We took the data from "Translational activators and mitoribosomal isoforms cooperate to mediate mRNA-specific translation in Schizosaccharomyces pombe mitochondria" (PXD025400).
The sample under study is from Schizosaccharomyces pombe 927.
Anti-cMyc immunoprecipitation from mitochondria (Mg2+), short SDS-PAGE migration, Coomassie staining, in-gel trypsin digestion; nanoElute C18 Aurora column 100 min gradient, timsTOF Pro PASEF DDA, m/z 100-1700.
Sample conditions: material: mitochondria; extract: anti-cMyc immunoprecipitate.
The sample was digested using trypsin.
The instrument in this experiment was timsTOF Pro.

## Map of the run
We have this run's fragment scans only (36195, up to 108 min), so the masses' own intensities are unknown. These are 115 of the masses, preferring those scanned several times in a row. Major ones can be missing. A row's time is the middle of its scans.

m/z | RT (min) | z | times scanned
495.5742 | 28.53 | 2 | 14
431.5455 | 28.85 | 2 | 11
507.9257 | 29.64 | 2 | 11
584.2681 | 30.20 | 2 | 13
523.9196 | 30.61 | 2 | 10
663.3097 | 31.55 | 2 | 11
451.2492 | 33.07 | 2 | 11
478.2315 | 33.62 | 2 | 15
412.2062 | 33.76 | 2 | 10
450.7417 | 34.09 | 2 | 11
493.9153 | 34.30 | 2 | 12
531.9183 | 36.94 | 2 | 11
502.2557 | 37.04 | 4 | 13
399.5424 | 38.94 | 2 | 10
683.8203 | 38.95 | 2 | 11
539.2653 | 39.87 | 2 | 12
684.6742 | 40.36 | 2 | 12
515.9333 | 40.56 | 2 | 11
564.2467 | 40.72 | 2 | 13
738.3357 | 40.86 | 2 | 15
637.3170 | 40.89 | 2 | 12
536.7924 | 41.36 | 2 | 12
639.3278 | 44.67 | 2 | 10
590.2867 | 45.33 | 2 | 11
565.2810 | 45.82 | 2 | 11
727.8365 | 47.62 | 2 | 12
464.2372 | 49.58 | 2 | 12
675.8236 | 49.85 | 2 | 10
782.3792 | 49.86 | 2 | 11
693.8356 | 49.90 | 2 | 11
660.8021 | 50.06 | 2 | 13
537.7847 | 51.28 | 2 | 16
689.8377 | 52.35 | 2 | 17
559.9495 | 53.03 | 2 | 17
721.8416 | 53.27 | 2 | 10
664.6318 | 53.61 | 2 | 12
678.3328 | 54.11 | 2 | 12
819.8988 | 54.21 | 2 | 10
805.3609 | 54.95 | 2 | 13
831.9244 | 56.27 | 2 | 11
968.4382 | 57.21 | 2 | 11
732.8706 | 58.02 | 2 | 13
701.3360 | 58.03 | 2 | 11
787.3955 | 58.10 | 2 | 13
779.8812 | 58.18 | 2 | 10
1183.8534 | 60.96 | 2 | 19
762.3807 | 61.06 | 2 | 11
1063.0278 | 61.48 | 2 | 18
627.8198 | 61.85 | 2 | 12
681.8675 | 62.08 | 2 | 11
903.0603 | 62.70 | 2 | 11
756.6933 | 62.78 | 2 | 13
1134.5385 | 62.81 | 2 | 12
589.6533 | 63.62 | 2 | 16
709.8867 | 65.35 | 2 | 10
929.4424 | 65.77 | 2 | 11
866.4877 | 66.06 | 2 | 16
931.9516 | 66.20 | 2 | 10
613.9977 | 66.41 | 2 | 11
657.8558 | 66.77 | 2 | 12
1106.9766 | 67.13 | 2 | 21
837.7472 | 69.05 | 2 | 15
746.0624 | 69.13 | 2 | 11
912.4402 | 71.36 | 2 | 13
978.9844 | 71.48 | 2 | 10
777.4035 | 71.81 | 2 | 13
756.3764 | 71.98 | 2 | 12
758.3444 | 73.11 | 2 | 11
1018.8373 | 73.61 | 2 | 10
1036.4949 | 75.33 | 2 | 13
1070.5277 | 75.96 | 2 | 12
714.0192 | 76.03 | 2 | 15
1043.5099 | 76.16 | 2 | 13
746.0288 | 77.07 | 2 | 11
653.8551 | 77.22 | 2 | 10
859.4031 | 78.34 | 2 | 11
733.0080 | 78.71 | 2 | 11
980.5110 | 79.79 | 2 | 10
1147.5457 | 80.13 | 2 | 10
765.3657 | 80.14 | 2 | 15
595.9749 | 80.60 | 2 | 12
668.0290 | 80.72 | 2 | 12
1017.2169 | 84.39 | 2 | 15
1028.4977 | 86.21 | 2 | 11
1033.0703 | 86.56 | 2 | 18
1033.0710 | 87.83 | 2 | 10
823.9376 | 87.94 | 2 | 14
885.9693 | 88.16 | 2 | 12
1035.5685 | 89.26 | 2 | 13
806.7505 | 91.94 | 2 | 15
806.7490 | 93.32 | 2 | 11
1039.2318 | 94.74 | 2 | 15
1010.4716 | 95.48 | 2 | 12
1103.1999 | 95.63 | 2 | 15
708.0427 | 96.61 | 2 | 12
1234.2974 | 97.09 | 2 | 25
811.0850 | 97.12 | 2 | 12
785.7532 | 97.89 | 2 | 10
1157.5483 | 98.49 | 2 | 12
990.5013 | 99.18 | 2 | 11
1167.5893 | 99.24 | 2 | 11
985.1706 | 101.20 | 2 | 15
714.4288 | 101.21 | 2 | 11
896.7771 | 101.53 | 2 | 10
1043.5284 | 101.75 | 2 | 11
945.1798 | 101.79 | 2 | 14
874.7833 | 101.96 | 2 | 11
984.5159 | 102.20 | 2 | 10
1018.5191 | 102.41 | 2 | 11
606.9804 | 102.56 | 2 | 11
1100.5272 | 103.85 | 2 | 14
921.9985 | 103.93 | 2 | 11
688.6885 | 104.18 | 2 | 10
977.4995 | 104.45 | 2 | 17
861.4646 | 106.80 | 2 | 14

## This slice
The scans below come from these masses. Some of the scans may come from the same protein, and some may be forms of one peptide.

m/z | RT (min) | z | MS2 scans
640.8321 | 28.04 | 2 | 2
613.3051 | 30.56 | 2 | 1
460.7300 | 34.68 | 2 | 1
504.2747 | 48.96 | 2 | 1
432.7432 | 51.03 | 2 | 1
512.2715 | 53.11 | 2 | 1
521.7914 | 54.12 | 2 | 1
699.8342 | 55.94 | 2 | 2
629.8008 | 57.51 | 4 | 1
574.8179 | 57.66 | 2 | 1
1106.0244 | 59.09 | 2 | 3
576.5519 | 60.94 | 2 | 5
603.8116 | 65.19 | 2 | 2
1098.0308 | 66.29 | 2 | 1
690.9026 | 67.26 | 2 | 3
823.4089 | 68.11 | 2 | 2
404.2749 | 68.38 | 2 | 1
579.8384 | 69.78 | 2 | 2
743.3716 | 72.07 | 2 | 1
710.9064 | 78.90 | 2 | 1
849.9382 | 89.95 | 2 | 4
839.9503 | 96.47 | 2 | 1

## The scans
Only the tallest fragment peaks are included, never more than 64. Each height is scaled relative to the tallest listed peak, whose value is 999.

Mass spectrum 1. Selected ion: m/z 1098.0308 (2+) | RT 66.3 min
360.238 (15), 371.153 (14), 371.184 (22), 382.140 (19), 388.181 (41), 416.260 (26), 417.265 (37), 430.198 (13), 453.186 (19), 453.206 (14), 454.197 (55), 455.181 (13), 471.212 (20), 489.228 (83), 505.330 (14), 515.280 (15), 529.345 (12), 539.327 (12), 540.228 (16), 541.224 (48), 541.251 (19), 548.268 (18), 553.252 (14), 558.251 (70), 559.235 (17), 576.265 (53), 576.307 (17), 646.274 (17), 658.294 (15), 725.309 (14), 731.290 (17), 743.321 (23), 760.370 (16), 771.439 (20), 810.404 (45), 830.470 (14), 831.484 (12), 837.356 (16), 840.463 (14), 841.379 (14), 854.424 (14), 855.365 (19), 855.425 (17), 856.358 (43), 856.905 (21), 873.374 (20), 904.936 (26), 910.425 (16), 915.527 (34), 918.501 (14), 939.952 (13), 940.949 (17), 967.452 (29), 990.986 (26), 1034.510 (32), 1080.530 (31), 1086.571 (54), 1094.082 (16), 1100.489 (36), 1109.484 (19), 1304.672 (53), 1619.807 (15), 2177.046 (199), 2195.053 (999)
Labelled peaks:
416.260 → y4
529.345 → y5 +I
771.439 → y7 +NQ
1086.571 → y11
1304.672 → y13 +FA
1619.807 → y16 +PSM
810.404 → y16(2+)
939.952 → y19(2+) +ATS
388.181 → b4
489.228 → b5 +T
576.265 → b6 +S
1109.484 → b11
371.153 → b4-NH3
471.212 → b5-H2O
558.251 → b6-H2O
559.235 → b6-NH3
743.321 → b8-NH3
873.374 → b9-H2O
548.268 → a6
2195.053 → precursor
Leading candidate: QSTATSPSMFAGNSGNQIGLAR [90%]

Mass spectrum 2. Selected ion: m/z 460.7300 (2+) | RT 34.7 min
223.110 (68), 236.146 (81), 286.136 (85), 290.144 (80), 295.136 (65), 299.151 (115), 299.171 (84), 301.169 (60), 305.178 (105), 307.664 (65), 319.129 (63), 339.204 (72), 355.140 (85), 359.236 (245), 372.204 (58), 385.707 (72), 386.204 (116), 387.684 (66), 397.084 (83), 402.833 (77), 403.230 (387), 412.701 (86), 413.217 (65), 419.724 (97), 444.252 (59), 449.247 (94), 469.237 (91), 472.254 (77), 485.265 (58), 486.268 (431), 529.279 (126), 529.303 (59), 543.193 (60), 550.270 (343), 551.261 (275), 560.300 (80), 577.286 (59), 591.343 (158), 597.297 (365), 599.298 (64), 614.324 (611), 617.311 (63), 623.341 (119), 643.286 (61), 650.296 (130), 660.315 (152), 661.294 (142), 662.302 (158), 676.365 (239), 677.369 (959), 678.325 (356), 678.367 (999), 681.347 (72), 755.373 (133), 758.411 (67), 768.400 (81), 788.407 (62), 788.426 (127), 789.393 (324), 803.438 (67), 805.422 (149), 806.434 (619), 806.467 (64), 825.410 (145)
Labelled peaks:
290.144 → y2 +DR
403.230 → y3 +I
550.270 → y4 +M(ox)
678.325 → y5 +Q
386.204 → y3-NH3
486.268 → y4-CH4SO
614.324 → y5-CH4SO
660.315 → y5-H2O
661.294 → y5-NH3
Leading candidate: ELQM(ox)IDR [80%]

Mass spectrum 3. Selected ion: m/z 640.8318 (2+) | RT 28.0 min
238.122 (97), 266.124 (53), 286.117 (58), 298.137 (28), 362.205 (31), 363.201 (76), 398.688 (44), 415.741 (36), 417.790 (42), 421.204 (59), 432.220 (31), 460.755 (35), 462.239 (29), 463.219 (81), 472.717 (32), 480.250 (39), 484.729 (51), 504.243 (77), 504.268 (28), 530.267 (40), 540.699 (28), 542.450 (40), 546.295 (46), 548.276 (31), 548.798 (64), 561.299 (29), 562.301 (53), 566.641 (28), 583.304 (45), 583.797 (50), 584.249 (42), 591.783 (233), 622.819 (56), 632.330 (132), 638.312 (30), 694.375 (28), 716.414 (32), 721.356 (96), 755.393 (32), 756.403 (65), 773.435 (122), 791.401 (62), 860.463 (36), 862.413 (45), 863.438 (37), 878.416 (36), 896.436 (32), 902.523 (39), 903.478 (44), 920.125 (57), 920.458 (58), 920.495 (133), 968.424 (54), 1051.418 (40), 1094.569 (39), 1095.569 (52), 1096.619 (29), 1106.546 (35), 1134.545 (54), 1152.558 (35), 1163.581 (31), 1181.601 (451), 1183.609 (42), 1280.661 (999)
Labelled peaks:
362.205 → y4
716.414 → y7 +RPT
773.435 → y8 +G
920.495 → y9 +F
460.755 → y9(2+)
504.268 → y10(2+) +S
1094.569 → y11 +S
1181.601 → y12 +S
721.356 → b7
1134.545 → b12
756.403 → y8-NH3
903.478 → y9-NH3
1163.581 → y12-H2O
632.330 → precursor-NH3(2+)
1280.661 → precursor
1095.569 → y11 iso1
Leading candidate: VSSSFGRPTSGAK [99%]

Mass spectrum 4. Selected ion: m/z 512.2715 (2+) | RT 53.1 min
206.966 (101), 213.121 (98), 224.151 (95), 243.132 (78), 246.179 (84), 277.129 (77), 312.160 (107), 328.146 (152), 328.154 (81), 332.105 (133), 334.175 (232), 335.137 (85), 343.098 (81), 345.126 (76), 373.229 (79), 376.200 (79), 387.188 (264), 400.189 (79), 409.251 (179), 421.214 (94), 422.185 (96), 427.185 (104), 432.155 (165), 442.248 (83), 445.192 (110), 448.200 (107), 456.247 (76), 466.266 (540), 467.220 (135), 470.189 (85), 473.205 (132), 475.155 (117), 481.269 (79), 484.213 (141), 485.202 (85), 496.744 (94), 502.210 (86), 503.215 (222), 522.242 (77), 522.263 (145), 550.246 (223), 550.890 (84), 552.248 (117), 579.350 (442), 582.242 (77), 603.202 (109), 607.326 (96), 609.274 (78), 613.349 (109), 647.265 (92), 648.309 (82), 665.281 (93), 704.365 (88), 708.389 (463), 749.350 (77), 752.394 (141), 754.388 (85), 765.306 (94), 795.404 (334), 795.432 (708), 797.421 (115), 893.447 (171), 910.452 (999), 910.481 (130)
Labelled peaks:
246.179 → y2 +VK
409.251 → y3 +Y
466.266 → y4 +G
579.350 → y5 +L
708.389 → y6 +E
795.432 → y7 +S
910.452 → y8 +D
445.192 → b4
427.185 → b4-H2O
334.175 → LGY internal
387.188 → SELG internal
Leading candidate: LDSELGYVK [99%]

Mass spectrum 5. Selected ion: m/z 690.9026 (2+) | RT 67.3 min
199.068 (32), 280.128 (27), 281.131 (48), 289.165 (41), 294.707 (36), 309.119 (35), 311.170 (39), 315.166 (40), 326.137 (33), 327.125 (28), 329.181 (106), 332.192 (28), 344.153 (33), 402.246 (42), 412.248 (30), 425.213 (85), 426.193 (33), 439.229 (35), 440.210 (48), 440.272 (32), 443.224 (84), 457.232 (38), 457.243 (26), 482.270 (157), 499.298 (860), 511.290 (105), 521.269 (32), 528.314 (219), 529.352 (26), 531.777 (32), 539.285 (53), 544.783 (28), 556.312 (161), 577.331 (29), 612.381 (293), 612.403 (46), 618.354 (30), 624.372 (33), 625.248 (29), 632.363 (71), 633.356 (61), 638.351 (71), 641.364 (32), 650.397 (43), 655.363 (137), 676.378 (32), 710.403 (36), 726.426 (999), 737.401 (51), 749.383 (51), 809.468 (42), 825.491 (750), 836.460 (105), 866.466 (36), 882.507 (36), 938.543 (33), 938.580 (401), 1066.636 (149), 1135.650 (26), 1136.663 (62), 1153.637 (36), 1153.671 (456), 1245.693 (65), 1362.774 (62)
Labelled peaks:
289.165 → y2 +NR
402.246 → y3 +I
499.298 → y4 +P
612.381 → y5 +L
726.426 → y6 +N
825.491 → y7 +V
938.580 → y8 +L
1066.636 → y9 +Q
1153.671 → y10 +S
577.331 → y10(2+)
641.364 → y11(2+) +Q
315.166 → b3 +VQS
443.224 → b4 +Q
556.312 → b5 +L
882.507 → b8 +VNL
482.270 → y4-NH3
1135.650 → y10-H2O
632.363 → y11-H2O(2+)
425.213 → b4-H2O
426.193 → b4-NH3
539.285 → b5-NH3
638.351 → b6-NH3
528.314 → a5
311.170 → SQL-H2O internal
329.181 → SQL internal
344.153 → QSQ internal
457.243 → QSQL internal
Leading candidate: VQSQLVNLPINR [99%]

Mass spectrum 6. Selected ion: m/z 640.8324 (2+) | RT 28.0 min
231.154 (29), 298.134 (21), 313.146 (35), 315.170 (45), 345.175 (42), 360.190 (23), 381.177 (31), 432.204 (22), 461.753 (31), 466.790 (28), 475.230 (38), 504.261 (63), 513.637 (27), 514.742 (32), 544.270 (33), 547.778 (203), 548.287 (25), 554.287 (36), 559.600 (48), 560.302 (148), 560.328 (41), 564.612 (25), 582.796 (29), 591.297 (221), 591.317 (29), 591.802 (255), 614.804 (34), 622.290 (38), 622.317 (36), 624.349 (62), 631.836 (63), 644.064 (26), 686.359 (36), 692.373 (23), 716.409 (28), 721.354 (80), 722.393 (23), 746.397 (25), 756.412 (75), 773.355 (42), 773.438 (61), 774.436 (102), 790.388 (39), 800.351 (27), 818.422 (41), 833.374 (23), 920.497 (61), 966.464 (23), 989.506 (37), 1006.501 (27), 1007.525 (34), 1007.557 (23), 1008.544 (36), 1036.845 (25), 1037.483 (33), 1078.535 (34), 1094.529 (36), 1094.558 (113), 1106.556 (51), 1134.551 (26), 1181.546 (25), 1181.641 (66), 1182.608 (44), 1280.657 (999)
The same precursor as scan 3 and at about the same time. Shared peaks include scan 3's b7, b12, y7, y8, y9, y10(2+) and y11.
Labelled peaks:
560.302 → y6
716.409 → y7 +R
773.438 → y8 +G
920.497 → y9 +F
1007.525 → y10 +S
504.261 → y10(2+)
1094.558 → y11 +S
547.778 → y11(2+)
591.297 → y12(2+) +S
721.354 → b7
818.422 → b8 +P
1006.501 → b10 +TS
1134.551 → b12 +GA
345.175 → y4-NH3
756.412 → y8-NH3
989.506 → y10-H2O
582.796 → y12-NH3(2+)
1106.556 → a12
631.836 → precursor-H2O(2+)
1280.657 → precursor
591.802 → y12(2+) iso1
Leading candidate: VSSSFGRPTSGAK [99%]

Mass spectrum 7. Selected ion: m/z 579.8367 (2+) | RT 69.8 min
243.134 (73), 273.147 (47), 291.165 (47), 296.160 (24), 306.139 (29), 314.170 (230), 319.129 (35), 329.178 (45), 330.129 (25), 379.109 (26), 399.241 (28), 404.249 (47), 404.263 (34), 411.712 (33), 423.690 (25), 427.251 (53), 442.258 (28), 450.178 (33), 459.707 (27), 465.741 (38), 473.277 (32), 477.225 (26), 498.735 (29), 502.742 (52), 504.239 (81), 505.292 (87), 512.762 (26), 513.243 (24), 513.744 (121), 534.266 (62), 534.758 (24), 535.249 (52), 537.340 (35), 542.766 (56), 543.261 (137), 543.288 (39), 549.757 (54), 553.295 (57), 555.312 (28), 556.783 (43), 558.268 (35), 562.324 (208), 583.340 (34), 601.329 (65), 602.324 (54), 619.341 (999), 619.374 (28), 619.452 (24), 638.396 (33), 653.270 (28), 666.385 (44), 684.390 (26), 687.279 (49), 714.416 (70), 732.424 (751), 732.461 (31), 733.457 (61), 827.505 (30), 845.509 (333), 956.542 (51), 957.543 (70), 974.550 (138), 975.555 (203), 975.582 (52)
Labelled peaks:
291.165 → y3 +GSK
404.249 → y4 +L
505.292 → y5 +T
562.324 → y6 +G
619.341 → y7 +G
732.424 → y8 +L
845.509 → y9 +I
974.550 → y10 +E
314.170 → b3 +AIE
427.251 → b4 +I
273.147 → y6-NH3(2+)
601.329 → y7-H2O
714.416 → y8-H2O
827.505 → y9-H2O
956.542 → y10-H2O
296.160 → b3-H2O
243.134 → IE internal
329.178 → LGGT internal
Leading candidate: AIEILGGTLGSK [99%]

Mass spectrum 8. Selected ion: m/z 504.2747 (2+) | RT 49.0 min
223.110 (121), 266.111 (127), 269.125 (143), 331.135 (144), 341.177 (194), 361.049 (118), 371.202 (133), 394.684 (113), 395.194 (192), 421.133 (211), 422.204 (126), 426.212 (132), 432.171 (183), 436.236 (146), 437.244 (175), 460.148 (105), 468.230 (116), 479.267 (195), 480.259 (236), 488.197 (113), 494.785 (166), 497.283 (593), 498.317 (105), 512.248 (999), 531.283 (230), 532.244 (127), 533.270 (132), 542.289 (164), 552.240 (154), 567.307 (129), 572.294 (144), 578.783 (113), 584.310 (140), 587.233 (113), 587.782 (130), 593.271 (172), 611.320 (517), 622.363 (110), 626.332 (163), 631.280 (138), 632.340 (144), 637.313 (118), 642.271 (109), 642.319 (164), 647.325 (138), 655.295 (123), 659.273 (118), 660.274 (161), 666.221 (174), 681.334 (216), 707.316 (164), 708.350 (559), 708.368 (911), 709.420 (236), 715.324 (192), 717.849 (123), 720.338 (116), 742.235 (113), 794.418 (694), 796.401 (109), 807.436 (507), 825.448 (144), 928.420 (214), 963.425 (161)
Labelled peaks:
512.248 → y4
611.320 → y5 +V
708.368 → y6 +P
807.436 → y7 +V
Leading candidate: VTVPVYSSR [70%]

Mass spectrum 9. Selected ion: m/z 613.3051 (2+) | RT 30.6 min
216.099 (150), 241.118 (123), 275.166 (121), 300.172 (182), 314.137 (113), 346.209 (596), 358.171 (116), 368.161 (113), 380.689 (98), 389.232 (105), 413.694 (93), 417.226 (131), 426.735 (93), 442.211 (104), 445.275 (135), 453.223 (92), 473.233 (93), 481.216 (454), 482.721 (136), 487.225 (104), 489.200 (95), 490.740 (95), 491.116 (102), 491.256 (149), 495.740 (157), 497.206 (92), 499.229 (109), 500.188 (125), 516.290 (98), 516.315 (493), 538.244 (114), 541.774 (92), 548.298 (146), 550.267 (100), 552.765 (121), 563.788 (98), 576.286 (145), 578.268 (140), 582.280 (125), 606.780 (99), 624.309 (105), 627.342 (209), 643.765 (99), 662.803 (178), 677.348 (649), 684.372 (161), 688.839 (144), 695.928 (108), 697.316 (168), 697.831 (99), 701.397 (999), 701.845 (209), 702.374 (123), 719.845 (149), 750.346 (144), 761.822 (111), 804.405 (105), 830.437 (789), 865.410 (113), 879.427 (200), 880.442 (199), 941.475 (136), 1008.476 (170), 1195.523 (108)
Labelled peaks:
576.286 → y4
677.348 → y5 +T
1008.476 → y8-NH3
380.689 → b7-H2O(2+)
Leading candidate: ISHNPTQC(cam)LR [30%]

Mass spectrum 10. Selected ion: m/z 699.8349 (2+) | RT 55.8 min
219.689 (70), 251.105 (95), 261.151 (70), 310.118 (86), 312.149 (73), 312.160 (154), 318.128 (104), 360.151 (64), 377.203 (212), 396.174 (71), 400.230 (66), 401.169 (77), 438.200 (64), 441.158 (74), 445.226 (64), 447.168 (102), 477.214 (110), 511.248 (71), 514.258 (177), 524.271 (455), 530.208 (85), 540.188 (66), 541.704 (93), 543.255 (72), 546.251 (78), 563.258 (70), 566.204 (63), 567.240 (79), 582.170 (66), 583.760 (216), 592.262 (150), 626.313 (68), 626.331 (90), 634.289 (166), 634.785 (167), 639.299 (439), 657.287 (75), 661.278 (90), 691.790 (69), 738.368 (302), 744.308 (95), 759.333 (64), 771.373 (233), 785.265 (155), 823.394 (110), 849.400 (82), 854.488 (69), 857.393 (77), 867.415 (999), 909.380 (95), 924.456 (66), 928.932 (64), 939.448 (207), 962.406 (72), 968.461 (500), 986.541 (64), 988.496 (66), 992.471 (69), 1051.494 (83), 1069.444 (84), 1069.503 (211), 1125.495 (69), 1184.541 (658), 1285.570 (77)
Labelled peaks:
377.203 → y3 +TEK
524.271 → y4 +F
639.299 → y5 +D
738.368 → y6 +V
867.415 → y7 +E
968.461 → y8 +T
1069.503 → y9 +T
1184.541 → y10 +D
1285.570 → y11 +T
849.400 → y7-H2O
1051.494 → y9-H2O
583.760 → y10-H2O(2+)
634.289 → y11-H2O(2+)
634.785 → y11-NH3(2+)
312.160 → b3-H2O
514.258 → b5-H2O
857.393 → b8-H2O
318.128 → TDT internal
Leading candidate: LTDTTEVDFTEK [99%]

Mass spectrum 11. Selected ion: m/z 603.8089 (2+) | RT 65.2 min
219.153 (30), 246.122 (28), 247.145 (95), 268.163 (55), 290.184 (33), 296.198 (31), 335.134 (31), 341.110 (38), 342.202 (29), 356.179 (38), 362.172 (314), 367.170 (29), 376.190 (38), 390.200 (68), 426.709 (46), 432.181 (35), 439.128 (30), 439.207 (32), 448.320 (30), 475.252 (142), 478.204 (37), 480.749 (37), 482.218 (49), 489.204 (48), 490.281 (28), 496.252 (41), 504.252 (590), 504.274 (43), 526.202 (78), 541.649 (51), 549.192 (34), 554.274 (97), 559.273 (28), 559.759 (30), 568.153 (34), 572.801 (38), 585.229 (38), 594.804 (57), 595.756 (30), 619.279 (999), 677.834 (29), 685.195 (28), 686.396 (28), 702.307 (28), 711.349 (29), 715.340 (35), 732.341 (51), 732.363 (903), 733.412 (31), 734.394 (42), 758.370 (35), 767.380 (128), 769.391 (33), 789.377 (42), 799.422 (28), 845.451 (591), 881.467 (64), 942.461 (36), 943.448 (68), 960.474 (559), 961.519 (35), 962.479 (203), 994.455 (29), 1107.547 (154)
Labelled peaks:
504.252 → y5
619.279 → y6 +D
732.363 → y7 +I
845.451 → y8 +L
960.474 → y9 +D
1107.547 → y10 +F
554.274 → y10(2+)
247.145 → b2 +VF
362.172 → b3 +D
475.252 → b4 +L
715.340 → y7-NH3
942.461 → y9-H2O
943.448 → y9-NH3
219.153 → a2
594.804 → precursor-H2O(2+)
342.202 → DLI internal
376.190 → FDL internal
Leading candidate: VFDLIDNGASR [99%]

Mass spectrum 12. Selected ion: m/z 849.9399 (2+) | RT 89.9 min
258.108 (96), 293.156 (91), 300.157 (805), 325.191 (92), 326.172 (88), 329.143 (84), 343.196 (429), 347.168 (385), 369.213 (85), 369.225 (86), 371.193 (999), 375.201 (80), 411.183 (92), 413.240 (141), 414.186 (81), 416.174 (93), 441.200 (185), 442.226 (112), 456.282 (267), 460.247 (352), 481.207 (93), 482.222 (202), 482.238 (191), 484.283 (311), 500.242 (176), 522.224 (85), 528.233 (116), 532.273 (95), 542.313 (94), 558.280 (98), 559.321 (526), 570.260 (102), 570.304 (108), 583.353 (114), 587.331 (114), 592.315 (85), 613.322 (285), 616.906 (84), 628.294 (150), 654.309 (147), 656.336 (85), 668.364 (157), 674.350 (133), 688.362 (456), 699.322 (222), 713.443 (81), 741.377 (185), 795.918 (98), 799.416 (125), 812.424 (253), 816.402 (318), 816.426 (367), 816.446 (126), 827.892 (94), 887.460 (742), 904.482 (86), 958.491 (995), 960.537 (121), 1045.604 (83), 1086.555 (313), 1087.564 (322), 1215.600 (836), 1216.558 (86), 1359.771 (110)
Labelled peaks:
347.168 → y3 +DGR
460.247 → y4 +I
559.321 → y5 +V
688.362 → y6 +E
816.426 → y7 +Q
887.460 → y8 +A
958.491 → y9 +A
1086.555 → y10 +Q
1215.600 → y11 +E
300.157 → b3 +LAD
371.193 → b4 +A
484.283 → b5 +I
613.322 → b6 +E
741.377 → b7 +Q
812.424 → b8 +A
656.336 → y12-NH3(2+)
343.196 → a4
456.282 → a5
258.108 → EQ internal
1087.564 → y10 iso1
Leading candidate: LADAIEQAAQEVIDGR [99%]

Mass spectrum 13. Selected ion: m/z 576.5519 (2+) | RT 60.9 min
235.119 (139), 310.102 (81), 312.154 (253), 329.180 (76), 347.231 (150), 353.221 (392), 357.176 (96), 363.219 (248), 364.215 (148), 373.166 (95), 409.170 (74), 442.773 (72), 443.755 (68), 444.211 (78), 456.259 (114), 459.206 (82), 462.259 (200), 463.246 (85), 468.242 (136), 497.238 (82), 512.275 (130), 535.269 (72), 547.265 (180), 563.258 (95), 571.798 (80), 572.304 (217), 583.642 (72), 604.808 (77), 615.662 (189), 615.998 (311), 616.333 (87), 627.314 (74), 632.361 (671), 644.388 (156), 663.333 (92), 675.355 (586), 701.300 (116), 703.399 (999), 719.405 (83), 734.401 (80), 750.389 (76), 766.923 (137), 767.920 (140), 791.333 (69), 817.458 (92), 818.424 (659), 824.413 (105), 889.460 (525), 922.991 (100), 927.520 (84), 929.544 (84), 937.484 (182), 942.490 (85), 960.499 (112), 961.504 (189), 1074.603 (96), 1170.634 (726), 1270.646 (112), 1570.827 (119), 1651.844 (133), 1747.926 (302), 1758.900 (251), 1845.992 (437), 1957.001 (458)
Labelled peaks: -
Leading candidate: no reliable match

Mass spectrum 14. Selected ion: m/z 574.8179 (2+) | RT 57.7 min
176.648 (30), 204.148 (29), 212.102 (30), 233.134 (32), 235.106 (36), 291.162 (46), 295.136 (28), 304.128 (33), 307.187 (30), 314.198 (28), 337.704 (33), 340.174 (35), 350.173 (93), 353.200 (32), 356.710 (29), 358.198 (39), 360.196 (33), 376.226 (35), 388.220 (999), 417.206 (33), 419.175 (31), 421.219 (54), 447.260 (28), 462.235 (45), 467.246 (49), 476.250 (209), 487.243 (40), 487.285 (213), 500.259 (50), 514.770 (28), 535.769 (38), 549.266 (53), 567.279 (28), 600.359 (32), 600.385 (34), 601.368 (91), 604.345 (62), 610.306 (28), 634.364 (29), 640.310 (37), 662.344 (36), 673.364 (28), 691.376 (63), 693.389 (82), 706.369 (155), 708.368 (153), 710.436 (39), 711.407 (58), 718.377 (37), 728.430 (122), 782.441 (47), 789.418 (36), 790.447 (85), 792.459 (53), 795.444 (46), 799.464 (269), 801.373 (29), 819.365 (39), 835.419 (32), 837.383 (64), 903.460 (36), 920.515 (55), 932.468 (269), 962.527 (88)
Labelled peaks:
291.162 → y3 +SGK
388.220 → y4 +P
487.285 → y5 +V
728.430 → y7 +QL
799.464 → y8 +A
962.527 → y9 +Y
350.173 → b3 +SVY
549.266 → b5 +AQ
662.344 → b6 +L
711.407 → y7-NH3
782.441 → y8-NH3
235.106 → YA internal
462.235 → VYAQ internal
476.250 → YAQL internal
Leading candidate: SVYAQLVPSGK [99%]

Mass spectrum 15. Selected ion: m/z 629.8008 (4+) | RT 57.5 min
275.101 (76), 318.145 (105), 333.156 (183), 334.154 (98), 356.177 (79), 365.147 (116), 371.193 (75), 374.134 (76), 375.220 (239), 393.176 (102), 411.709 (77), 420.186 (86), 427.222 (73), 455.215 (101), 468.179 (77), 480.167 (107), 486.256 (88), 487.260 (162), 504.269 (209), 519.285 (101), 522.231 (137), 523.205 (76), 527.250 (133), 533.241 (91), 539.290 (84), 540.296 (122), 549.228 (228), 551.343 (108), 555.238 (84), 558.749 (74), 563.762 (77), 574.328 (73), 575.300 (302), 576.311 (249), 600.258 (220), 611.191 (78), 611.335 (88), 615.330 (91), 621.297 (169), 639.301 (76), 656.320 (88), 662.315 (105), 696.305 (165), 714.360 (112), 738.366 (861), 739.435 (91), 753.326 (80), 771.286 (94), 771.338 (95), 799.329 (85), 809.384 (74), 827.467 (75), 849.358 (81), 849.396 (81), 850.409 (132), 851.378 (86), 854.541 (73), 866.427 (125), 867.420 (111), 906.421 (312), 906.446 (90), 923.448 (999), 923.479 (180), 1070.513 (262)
Labelled peaks: -
Leading candidate: no reliable match
Seems to contain ions of: STFGQYAELDK (2+, m/z 629.80): b4 393.176, y4 504.269, y5 575.300, y6 738.366, y7 866.427, y8 923.448, y9 1070.513

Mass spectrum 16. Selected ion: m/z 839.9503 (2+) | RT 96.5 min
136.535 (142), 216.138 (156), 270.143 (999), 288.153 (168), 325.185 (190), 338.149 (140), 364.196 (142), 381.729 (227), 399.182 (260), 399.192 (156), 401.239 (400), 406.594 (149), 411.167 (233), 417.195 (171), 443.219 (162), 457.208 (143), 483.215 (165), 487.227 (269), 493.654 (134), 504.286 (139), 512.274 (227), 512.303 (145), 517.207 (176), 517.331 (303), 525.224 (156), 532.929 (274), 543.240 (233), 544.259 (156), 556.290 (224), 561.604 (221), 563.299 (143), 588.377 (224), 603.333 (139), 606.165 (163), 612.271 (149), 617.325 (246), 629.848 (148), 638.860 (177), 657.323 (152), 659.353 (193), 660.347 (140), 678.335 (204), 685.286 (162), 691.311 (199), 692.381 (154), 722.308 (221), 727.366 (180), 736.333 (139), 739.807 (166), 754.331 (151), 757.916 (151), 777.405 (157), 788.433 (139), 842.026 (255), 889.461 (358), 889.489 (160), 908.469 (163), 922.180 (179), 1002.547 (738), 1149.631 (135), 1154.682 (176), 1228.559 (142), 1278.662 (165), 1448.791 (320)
Labelled peaks:
517.331 → y5
889.461 → y8 +DEQ
1002.547 → y9 +L
1149.631 → y10 +F
1278.662 → y11 +E
288.153 → b3 +SSL
401.239 → b4 +L
270.143 → b3-H2O
512.274 → b5-H2O
Leading candidate: SSLLEFLDEQGITVK [90%]

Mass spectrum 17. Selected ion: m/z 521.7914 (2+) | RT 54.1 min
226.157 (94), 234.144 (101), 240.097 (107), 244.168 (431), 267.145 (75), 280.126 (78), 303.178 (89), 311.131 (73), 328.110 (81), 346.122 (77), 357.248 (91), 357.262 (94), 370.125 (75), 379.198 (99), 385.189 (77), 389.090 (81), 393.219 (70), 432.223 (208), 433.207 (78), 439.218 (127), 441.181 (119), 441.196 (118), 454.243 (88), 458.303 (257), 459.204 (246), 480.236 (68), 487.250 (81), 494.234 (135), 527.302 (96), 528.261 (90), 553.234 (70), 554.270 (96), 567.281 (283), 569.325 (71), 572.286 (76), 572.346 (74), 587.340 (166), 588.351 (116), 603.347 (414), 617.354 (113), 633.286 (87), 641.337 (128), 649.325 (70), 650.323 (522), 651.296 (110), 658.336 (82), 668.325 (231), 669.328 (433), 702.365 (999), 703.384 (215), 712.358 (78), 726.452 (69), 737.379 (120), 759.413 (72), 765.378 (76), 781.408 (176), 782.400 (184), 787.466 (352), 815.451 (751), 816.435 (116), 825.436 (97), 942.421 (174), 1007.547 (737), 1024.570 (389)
Labelled peaks:
244.168 → y2 +PK
357.248 → y3 +L
458.303 → y4 +T
587.340 → y5 +E
702.365 → y6 +D
815.451 → y7 +L
226.157 → y2-H2O
569.325 → y5-H2O
439.218 → b4-NH3
567.281 → b5-H2O
668.325 → b6-H2O
781.408 → b7-H2O
782.400 → b7-NH3
346.122 → DET internal
Leading candidate: QVLDETLPK [99%]

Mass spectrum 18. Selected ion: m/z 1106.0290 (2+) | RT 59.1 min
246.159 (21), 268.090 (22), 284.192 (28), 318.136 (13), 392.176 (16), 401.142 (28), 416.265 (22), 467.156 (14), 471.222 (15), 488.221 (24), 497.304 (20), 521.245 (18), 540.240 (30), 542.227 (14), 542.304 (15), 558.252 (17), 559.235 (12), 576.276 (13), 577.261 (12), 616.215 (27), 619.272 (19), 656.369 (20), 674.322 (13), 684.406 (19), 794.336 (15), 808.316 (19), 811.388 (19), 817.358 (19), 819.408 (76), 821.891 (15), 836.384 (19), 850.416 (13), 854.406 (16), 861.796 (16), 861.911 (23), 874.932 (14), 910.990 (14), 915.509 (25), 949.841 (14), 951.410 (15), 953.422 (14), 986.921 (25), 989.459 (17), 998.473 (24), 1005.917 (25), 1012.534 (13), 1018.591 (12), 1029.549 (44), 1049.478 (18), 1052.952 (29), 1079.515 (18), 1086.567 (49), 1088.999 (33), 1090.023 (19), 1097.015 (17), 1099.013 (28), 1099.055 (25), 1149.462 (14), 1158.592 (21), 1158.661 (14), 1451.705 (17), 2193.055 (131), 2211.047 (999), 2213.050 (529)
Labelled peaks:
246.159 → y2 +AR
416.265 → y4 +GL
915.509 → y9
1029.549 → y10 +N
1086.567 → y11 +G
1451.705 → y14 +M(ox)FA
861.911 → y17(2+) +SPS
998.473 → y20(2+) +TAT
1012.534 → y10-NH3
989.459 → y20-H2O(2+)
471.222 → b5-H2O
558.252 → b6-H2O
559.235 → b6-NH3
1097.015 → precursor-H2O(2+)
2211.047 → precursor
Leading candidate: QSTATSPSM(ox)FAGNSGNQIGLAR [90%]

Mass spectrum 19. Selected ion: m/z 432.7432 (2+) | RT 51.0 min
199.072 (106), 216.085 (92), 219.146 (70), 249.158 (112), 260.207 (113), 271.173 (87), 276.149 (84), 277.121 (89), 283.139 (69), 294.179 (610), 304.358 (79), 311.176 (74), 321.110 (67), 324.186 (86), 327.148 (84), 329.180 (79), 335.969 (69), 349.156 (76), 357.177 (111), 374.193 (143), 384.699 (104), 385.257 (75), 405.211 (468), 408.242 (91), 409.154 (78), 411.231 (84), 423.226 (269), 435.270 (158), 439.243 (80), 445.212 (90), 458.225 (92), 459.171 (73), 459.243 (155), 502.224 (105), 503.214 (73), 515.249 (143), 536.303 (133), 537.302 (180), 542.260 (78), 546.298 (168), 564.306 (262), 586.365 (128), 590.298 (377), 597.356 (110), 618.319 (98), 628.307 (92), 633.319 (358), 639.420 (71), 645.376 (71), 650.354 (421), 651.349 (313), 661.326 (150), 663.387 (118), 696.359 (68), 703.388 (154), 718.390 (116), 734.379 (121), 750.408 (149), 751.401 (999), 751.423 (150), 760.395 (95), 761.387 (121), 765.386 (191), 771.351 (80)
Labelled peaks:
294.179 → y2 +FK
423.226 → y3 +E
536.303 → y4 +I
650.354 → y5 +N
751.401 → y6 +T
329.180 → b3 +LTN
718.390 → b6 +IEF
405.211 → y3-H2O
633.319 → y5-NH3
734.379 → y6-NH3
311.176 → b3-H2O
357.177 → NIE internal
458.225 → TNIE internal
Leading candidate: LTNIEFK [99%]

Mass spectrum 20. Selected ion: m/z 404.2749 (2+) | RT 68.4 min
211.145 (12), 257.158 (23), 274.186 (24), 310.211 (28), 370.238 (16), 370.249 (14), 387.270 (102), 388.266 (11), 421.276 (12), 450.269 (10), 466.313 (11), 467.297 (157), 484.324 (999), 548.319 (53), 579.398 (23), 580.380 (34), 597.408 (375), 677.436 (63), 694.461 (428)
Labelled peaks:
274.186 → y2 +VR
387.270 → y3 +L
484.324 → y4 +P
597.408 → y5 +L
694.461 → y6 +P
211.145 → b2 +LP
421.276 → b4 +LP
257.158 → y2-NH3
370.249 → y3-NH3
466.313 → y4-H2O
467.297 → y4-NH3
580.380 → y5-NH3
677.436 → y6-NH3
310.211 → PLV internal
Leading candidate: LPLPLVR [65%]; else IPLPLVR [35%]

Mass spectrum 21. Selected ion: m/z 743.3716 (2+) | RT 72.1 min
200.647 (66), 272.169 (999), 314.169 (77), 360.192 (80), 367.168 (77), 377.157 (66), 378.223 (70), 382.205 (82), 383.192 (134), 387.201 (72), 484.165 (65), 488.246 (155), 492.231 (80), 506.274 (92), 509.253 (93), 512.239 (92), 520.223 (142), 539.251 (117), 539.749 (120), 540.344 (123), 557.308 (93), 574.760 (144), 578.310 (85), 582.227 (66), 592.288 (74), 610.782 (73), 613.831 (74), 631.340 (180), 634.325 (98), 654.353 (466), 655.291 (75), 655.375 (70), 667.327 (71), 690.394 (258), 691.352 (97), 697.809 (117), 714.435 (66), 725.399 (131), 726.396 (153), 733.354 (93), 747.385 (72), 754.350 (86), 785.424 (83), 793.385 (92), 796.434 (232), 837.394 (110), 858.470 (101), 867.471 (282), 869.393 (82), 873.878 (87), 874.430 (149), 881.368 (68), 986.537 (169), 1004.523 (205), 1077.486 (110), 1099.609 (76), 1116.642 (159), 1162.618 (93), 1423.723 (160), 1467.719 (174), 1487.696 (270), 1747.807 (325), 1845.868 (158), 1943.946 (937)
Labelled peaks: -
Leading candidate: unidentified

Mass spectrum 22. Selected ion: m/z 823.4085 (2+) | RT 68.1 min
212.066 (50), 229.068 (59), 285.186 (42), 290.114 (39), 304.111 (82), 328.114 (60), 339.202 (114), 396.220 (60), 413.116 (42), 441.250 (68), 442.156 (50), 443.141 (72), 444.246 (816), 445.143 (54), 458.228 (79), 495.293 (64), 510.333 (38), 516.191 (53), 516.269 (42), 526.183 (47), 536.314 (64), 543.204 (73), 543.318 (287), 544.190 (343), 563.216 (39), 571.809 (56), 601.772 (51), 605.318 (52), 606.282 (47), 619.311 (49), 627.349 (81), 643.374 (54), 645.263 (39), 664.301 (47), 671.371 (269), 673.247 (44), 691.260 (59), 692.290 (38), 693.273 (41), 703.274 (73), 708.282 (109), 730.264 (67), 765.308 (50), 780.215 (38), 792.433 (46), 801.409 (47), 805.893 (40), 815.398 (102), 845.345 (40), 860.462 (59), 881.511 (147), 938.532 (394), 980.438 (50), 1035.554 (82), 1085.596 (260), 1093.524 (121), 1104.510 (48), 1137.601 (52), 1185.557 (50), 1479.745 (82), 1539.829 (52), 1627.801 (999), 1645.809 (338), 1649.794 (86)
Labelled peaks:
444.246 → y4
543.318 → y5 +V
671.371 → y6 +Q
881.511 → y8 +PI
441.250 → y8(2+)
938.532 → y9 +G
1085.596 → y10 +F
708.282 → b6
765.308 → b7 +G
328.114 → b3-NH3
442.156 → b4-H2O
443.141 → b4-NH3
543.204 → b5-H2O
544.190 → b5-NH3
691.260 → b6-NH3
845.345 → b8-NH3
1185.557 → b11-NH3
1645.809 → precursor
339.202 → PIQ internal
Leading candidate: QESDTFGPIQVPAEK [90%]

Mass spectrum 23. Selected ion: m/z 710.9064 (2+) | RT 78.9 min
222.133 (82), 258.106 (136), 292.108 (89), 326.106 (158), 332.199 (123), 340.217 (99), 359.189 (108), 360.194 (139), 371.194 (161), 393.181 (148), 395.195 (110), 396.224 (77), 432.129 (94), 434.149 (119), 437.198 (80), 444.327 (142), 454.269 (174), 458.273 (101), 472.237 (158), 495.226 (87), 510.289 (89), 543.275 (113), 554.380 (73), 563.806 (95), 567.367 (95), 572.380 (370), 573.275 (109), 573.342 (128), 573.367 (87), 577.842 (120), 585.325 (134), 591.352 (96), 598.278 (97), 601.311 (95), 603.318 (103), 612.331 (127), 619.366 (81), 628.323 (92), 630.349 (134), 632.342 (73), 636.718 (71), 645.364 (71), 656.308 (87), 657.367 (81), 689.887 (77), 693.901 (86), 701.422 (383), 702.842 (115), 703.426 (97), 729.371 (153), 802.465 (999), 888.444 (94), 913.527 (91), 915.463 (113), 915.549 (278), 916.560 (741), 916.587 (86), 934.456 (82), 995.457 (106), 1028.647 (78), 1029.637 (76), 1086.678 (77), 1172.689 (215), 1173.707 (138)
Labelled peaks:
444.327 → y4
572.380 → y5 +Q
701.422 → y6 +E
802.465 → y7 +T
915.549 → y8 +L
458.273 → y8(2+)
1028.647 → y9 +I
1172.689 → y11 +SG
393.181 → b4
577.842 → y11-H2O(2+)
371.194 → EQL internal
Leading candidate: FTSGILTEQLALK [99%]

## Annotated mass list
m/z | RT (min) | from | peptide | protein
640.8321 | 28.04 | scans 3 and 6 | VSSSFGRPTSGAK | scs22
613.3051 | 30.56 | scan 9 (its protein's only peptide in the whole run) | ISHNPTQC(cam)LR (only a guess) | SPBC25H2.15, if the peptide is right (rests on one peptide)
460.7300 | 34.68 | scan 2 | ELQM(ox)IDR (uncertain) | dre2, if the peptide is right
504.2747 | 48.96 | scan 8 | VTVPVYSSR (uncertain) | SPBC15D4.11c, if the peptide is right
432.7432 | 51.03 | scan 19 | LTNIEFK | fum1
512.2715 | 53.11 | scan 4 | LDSELGYVK | SPBC15D4.11c
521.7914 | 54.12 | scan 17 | QVLDETLPK | SPBC15D4.11c
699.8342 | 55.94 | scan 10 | LTDTTEVDFTEK | dre2
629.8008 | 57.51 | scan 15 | unknown | -
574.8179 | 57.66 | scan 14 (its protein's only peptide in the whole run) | SVYAQLVPSGK | atg22 (rests on one peptide)
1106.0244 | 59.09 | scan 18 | QSTATSPSM(ox)FAGNSGNQIGLAR | scs22
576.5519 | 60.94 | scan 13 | unknown | -
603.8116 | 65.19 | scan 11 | VFDLIDNGASR | dre2
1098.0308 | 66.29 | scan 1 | QSTATSPSMFAGNSGNQIGLAR | scs22
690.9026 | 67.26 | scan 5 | VQSQLVNLPINR | dre2
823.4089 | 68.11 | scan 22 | QESDTFGPIQVPAEK | fum1
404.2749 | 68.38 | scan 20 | LPLPLVR (I or L uncertain) | fum1 (or a close relative)
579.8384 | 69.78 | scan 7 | AIEILGGTLGSK | fum1
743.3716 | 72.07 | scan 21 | unknown | -
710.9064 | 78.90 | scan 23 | FTSGILTEQLALK | SPBC15D4.11c
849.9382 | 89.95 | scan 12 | LADAIEQAAQEVIDGR | fum1
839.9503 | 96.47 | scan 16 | SSLLEFLDEQGITVK | SPBC15D4.11c

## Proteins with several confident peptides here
- Scans 1, 3, 6 and 18: 2 peptides of Vesicle-associated membrane protein-associated protein scs22 (scs22, Q10484). These scans cover residues 257-291 of its 319 residues.
- Scans 4, 16, 17 and 23: 4 peptides of Uncharacterized protein C15D4.11c (SPBC15D4.11c, O74316). These scans cover residues 35-65 and 207-221 of its 263 residues. Scan 8 may belong here too.
- Scans 5, 10 and 11: 3 peptides of Fe-S cluster assembly protein dre2 (dre2, O74821). These scans cover residues 23-33, 41-52 and 223-234 of its 288 residues. Scan 2 may belong here too.
- Scans 7, 12, 19, 20 and 22: 5 peptides of Fumarate hydratase, mitochondrial (fum1, O94552). These scans cover residues 60-74, 96-102, 124-139, 169-180 and 308-314 of its 520 residues. 1 of the peptides could also come from a close relative.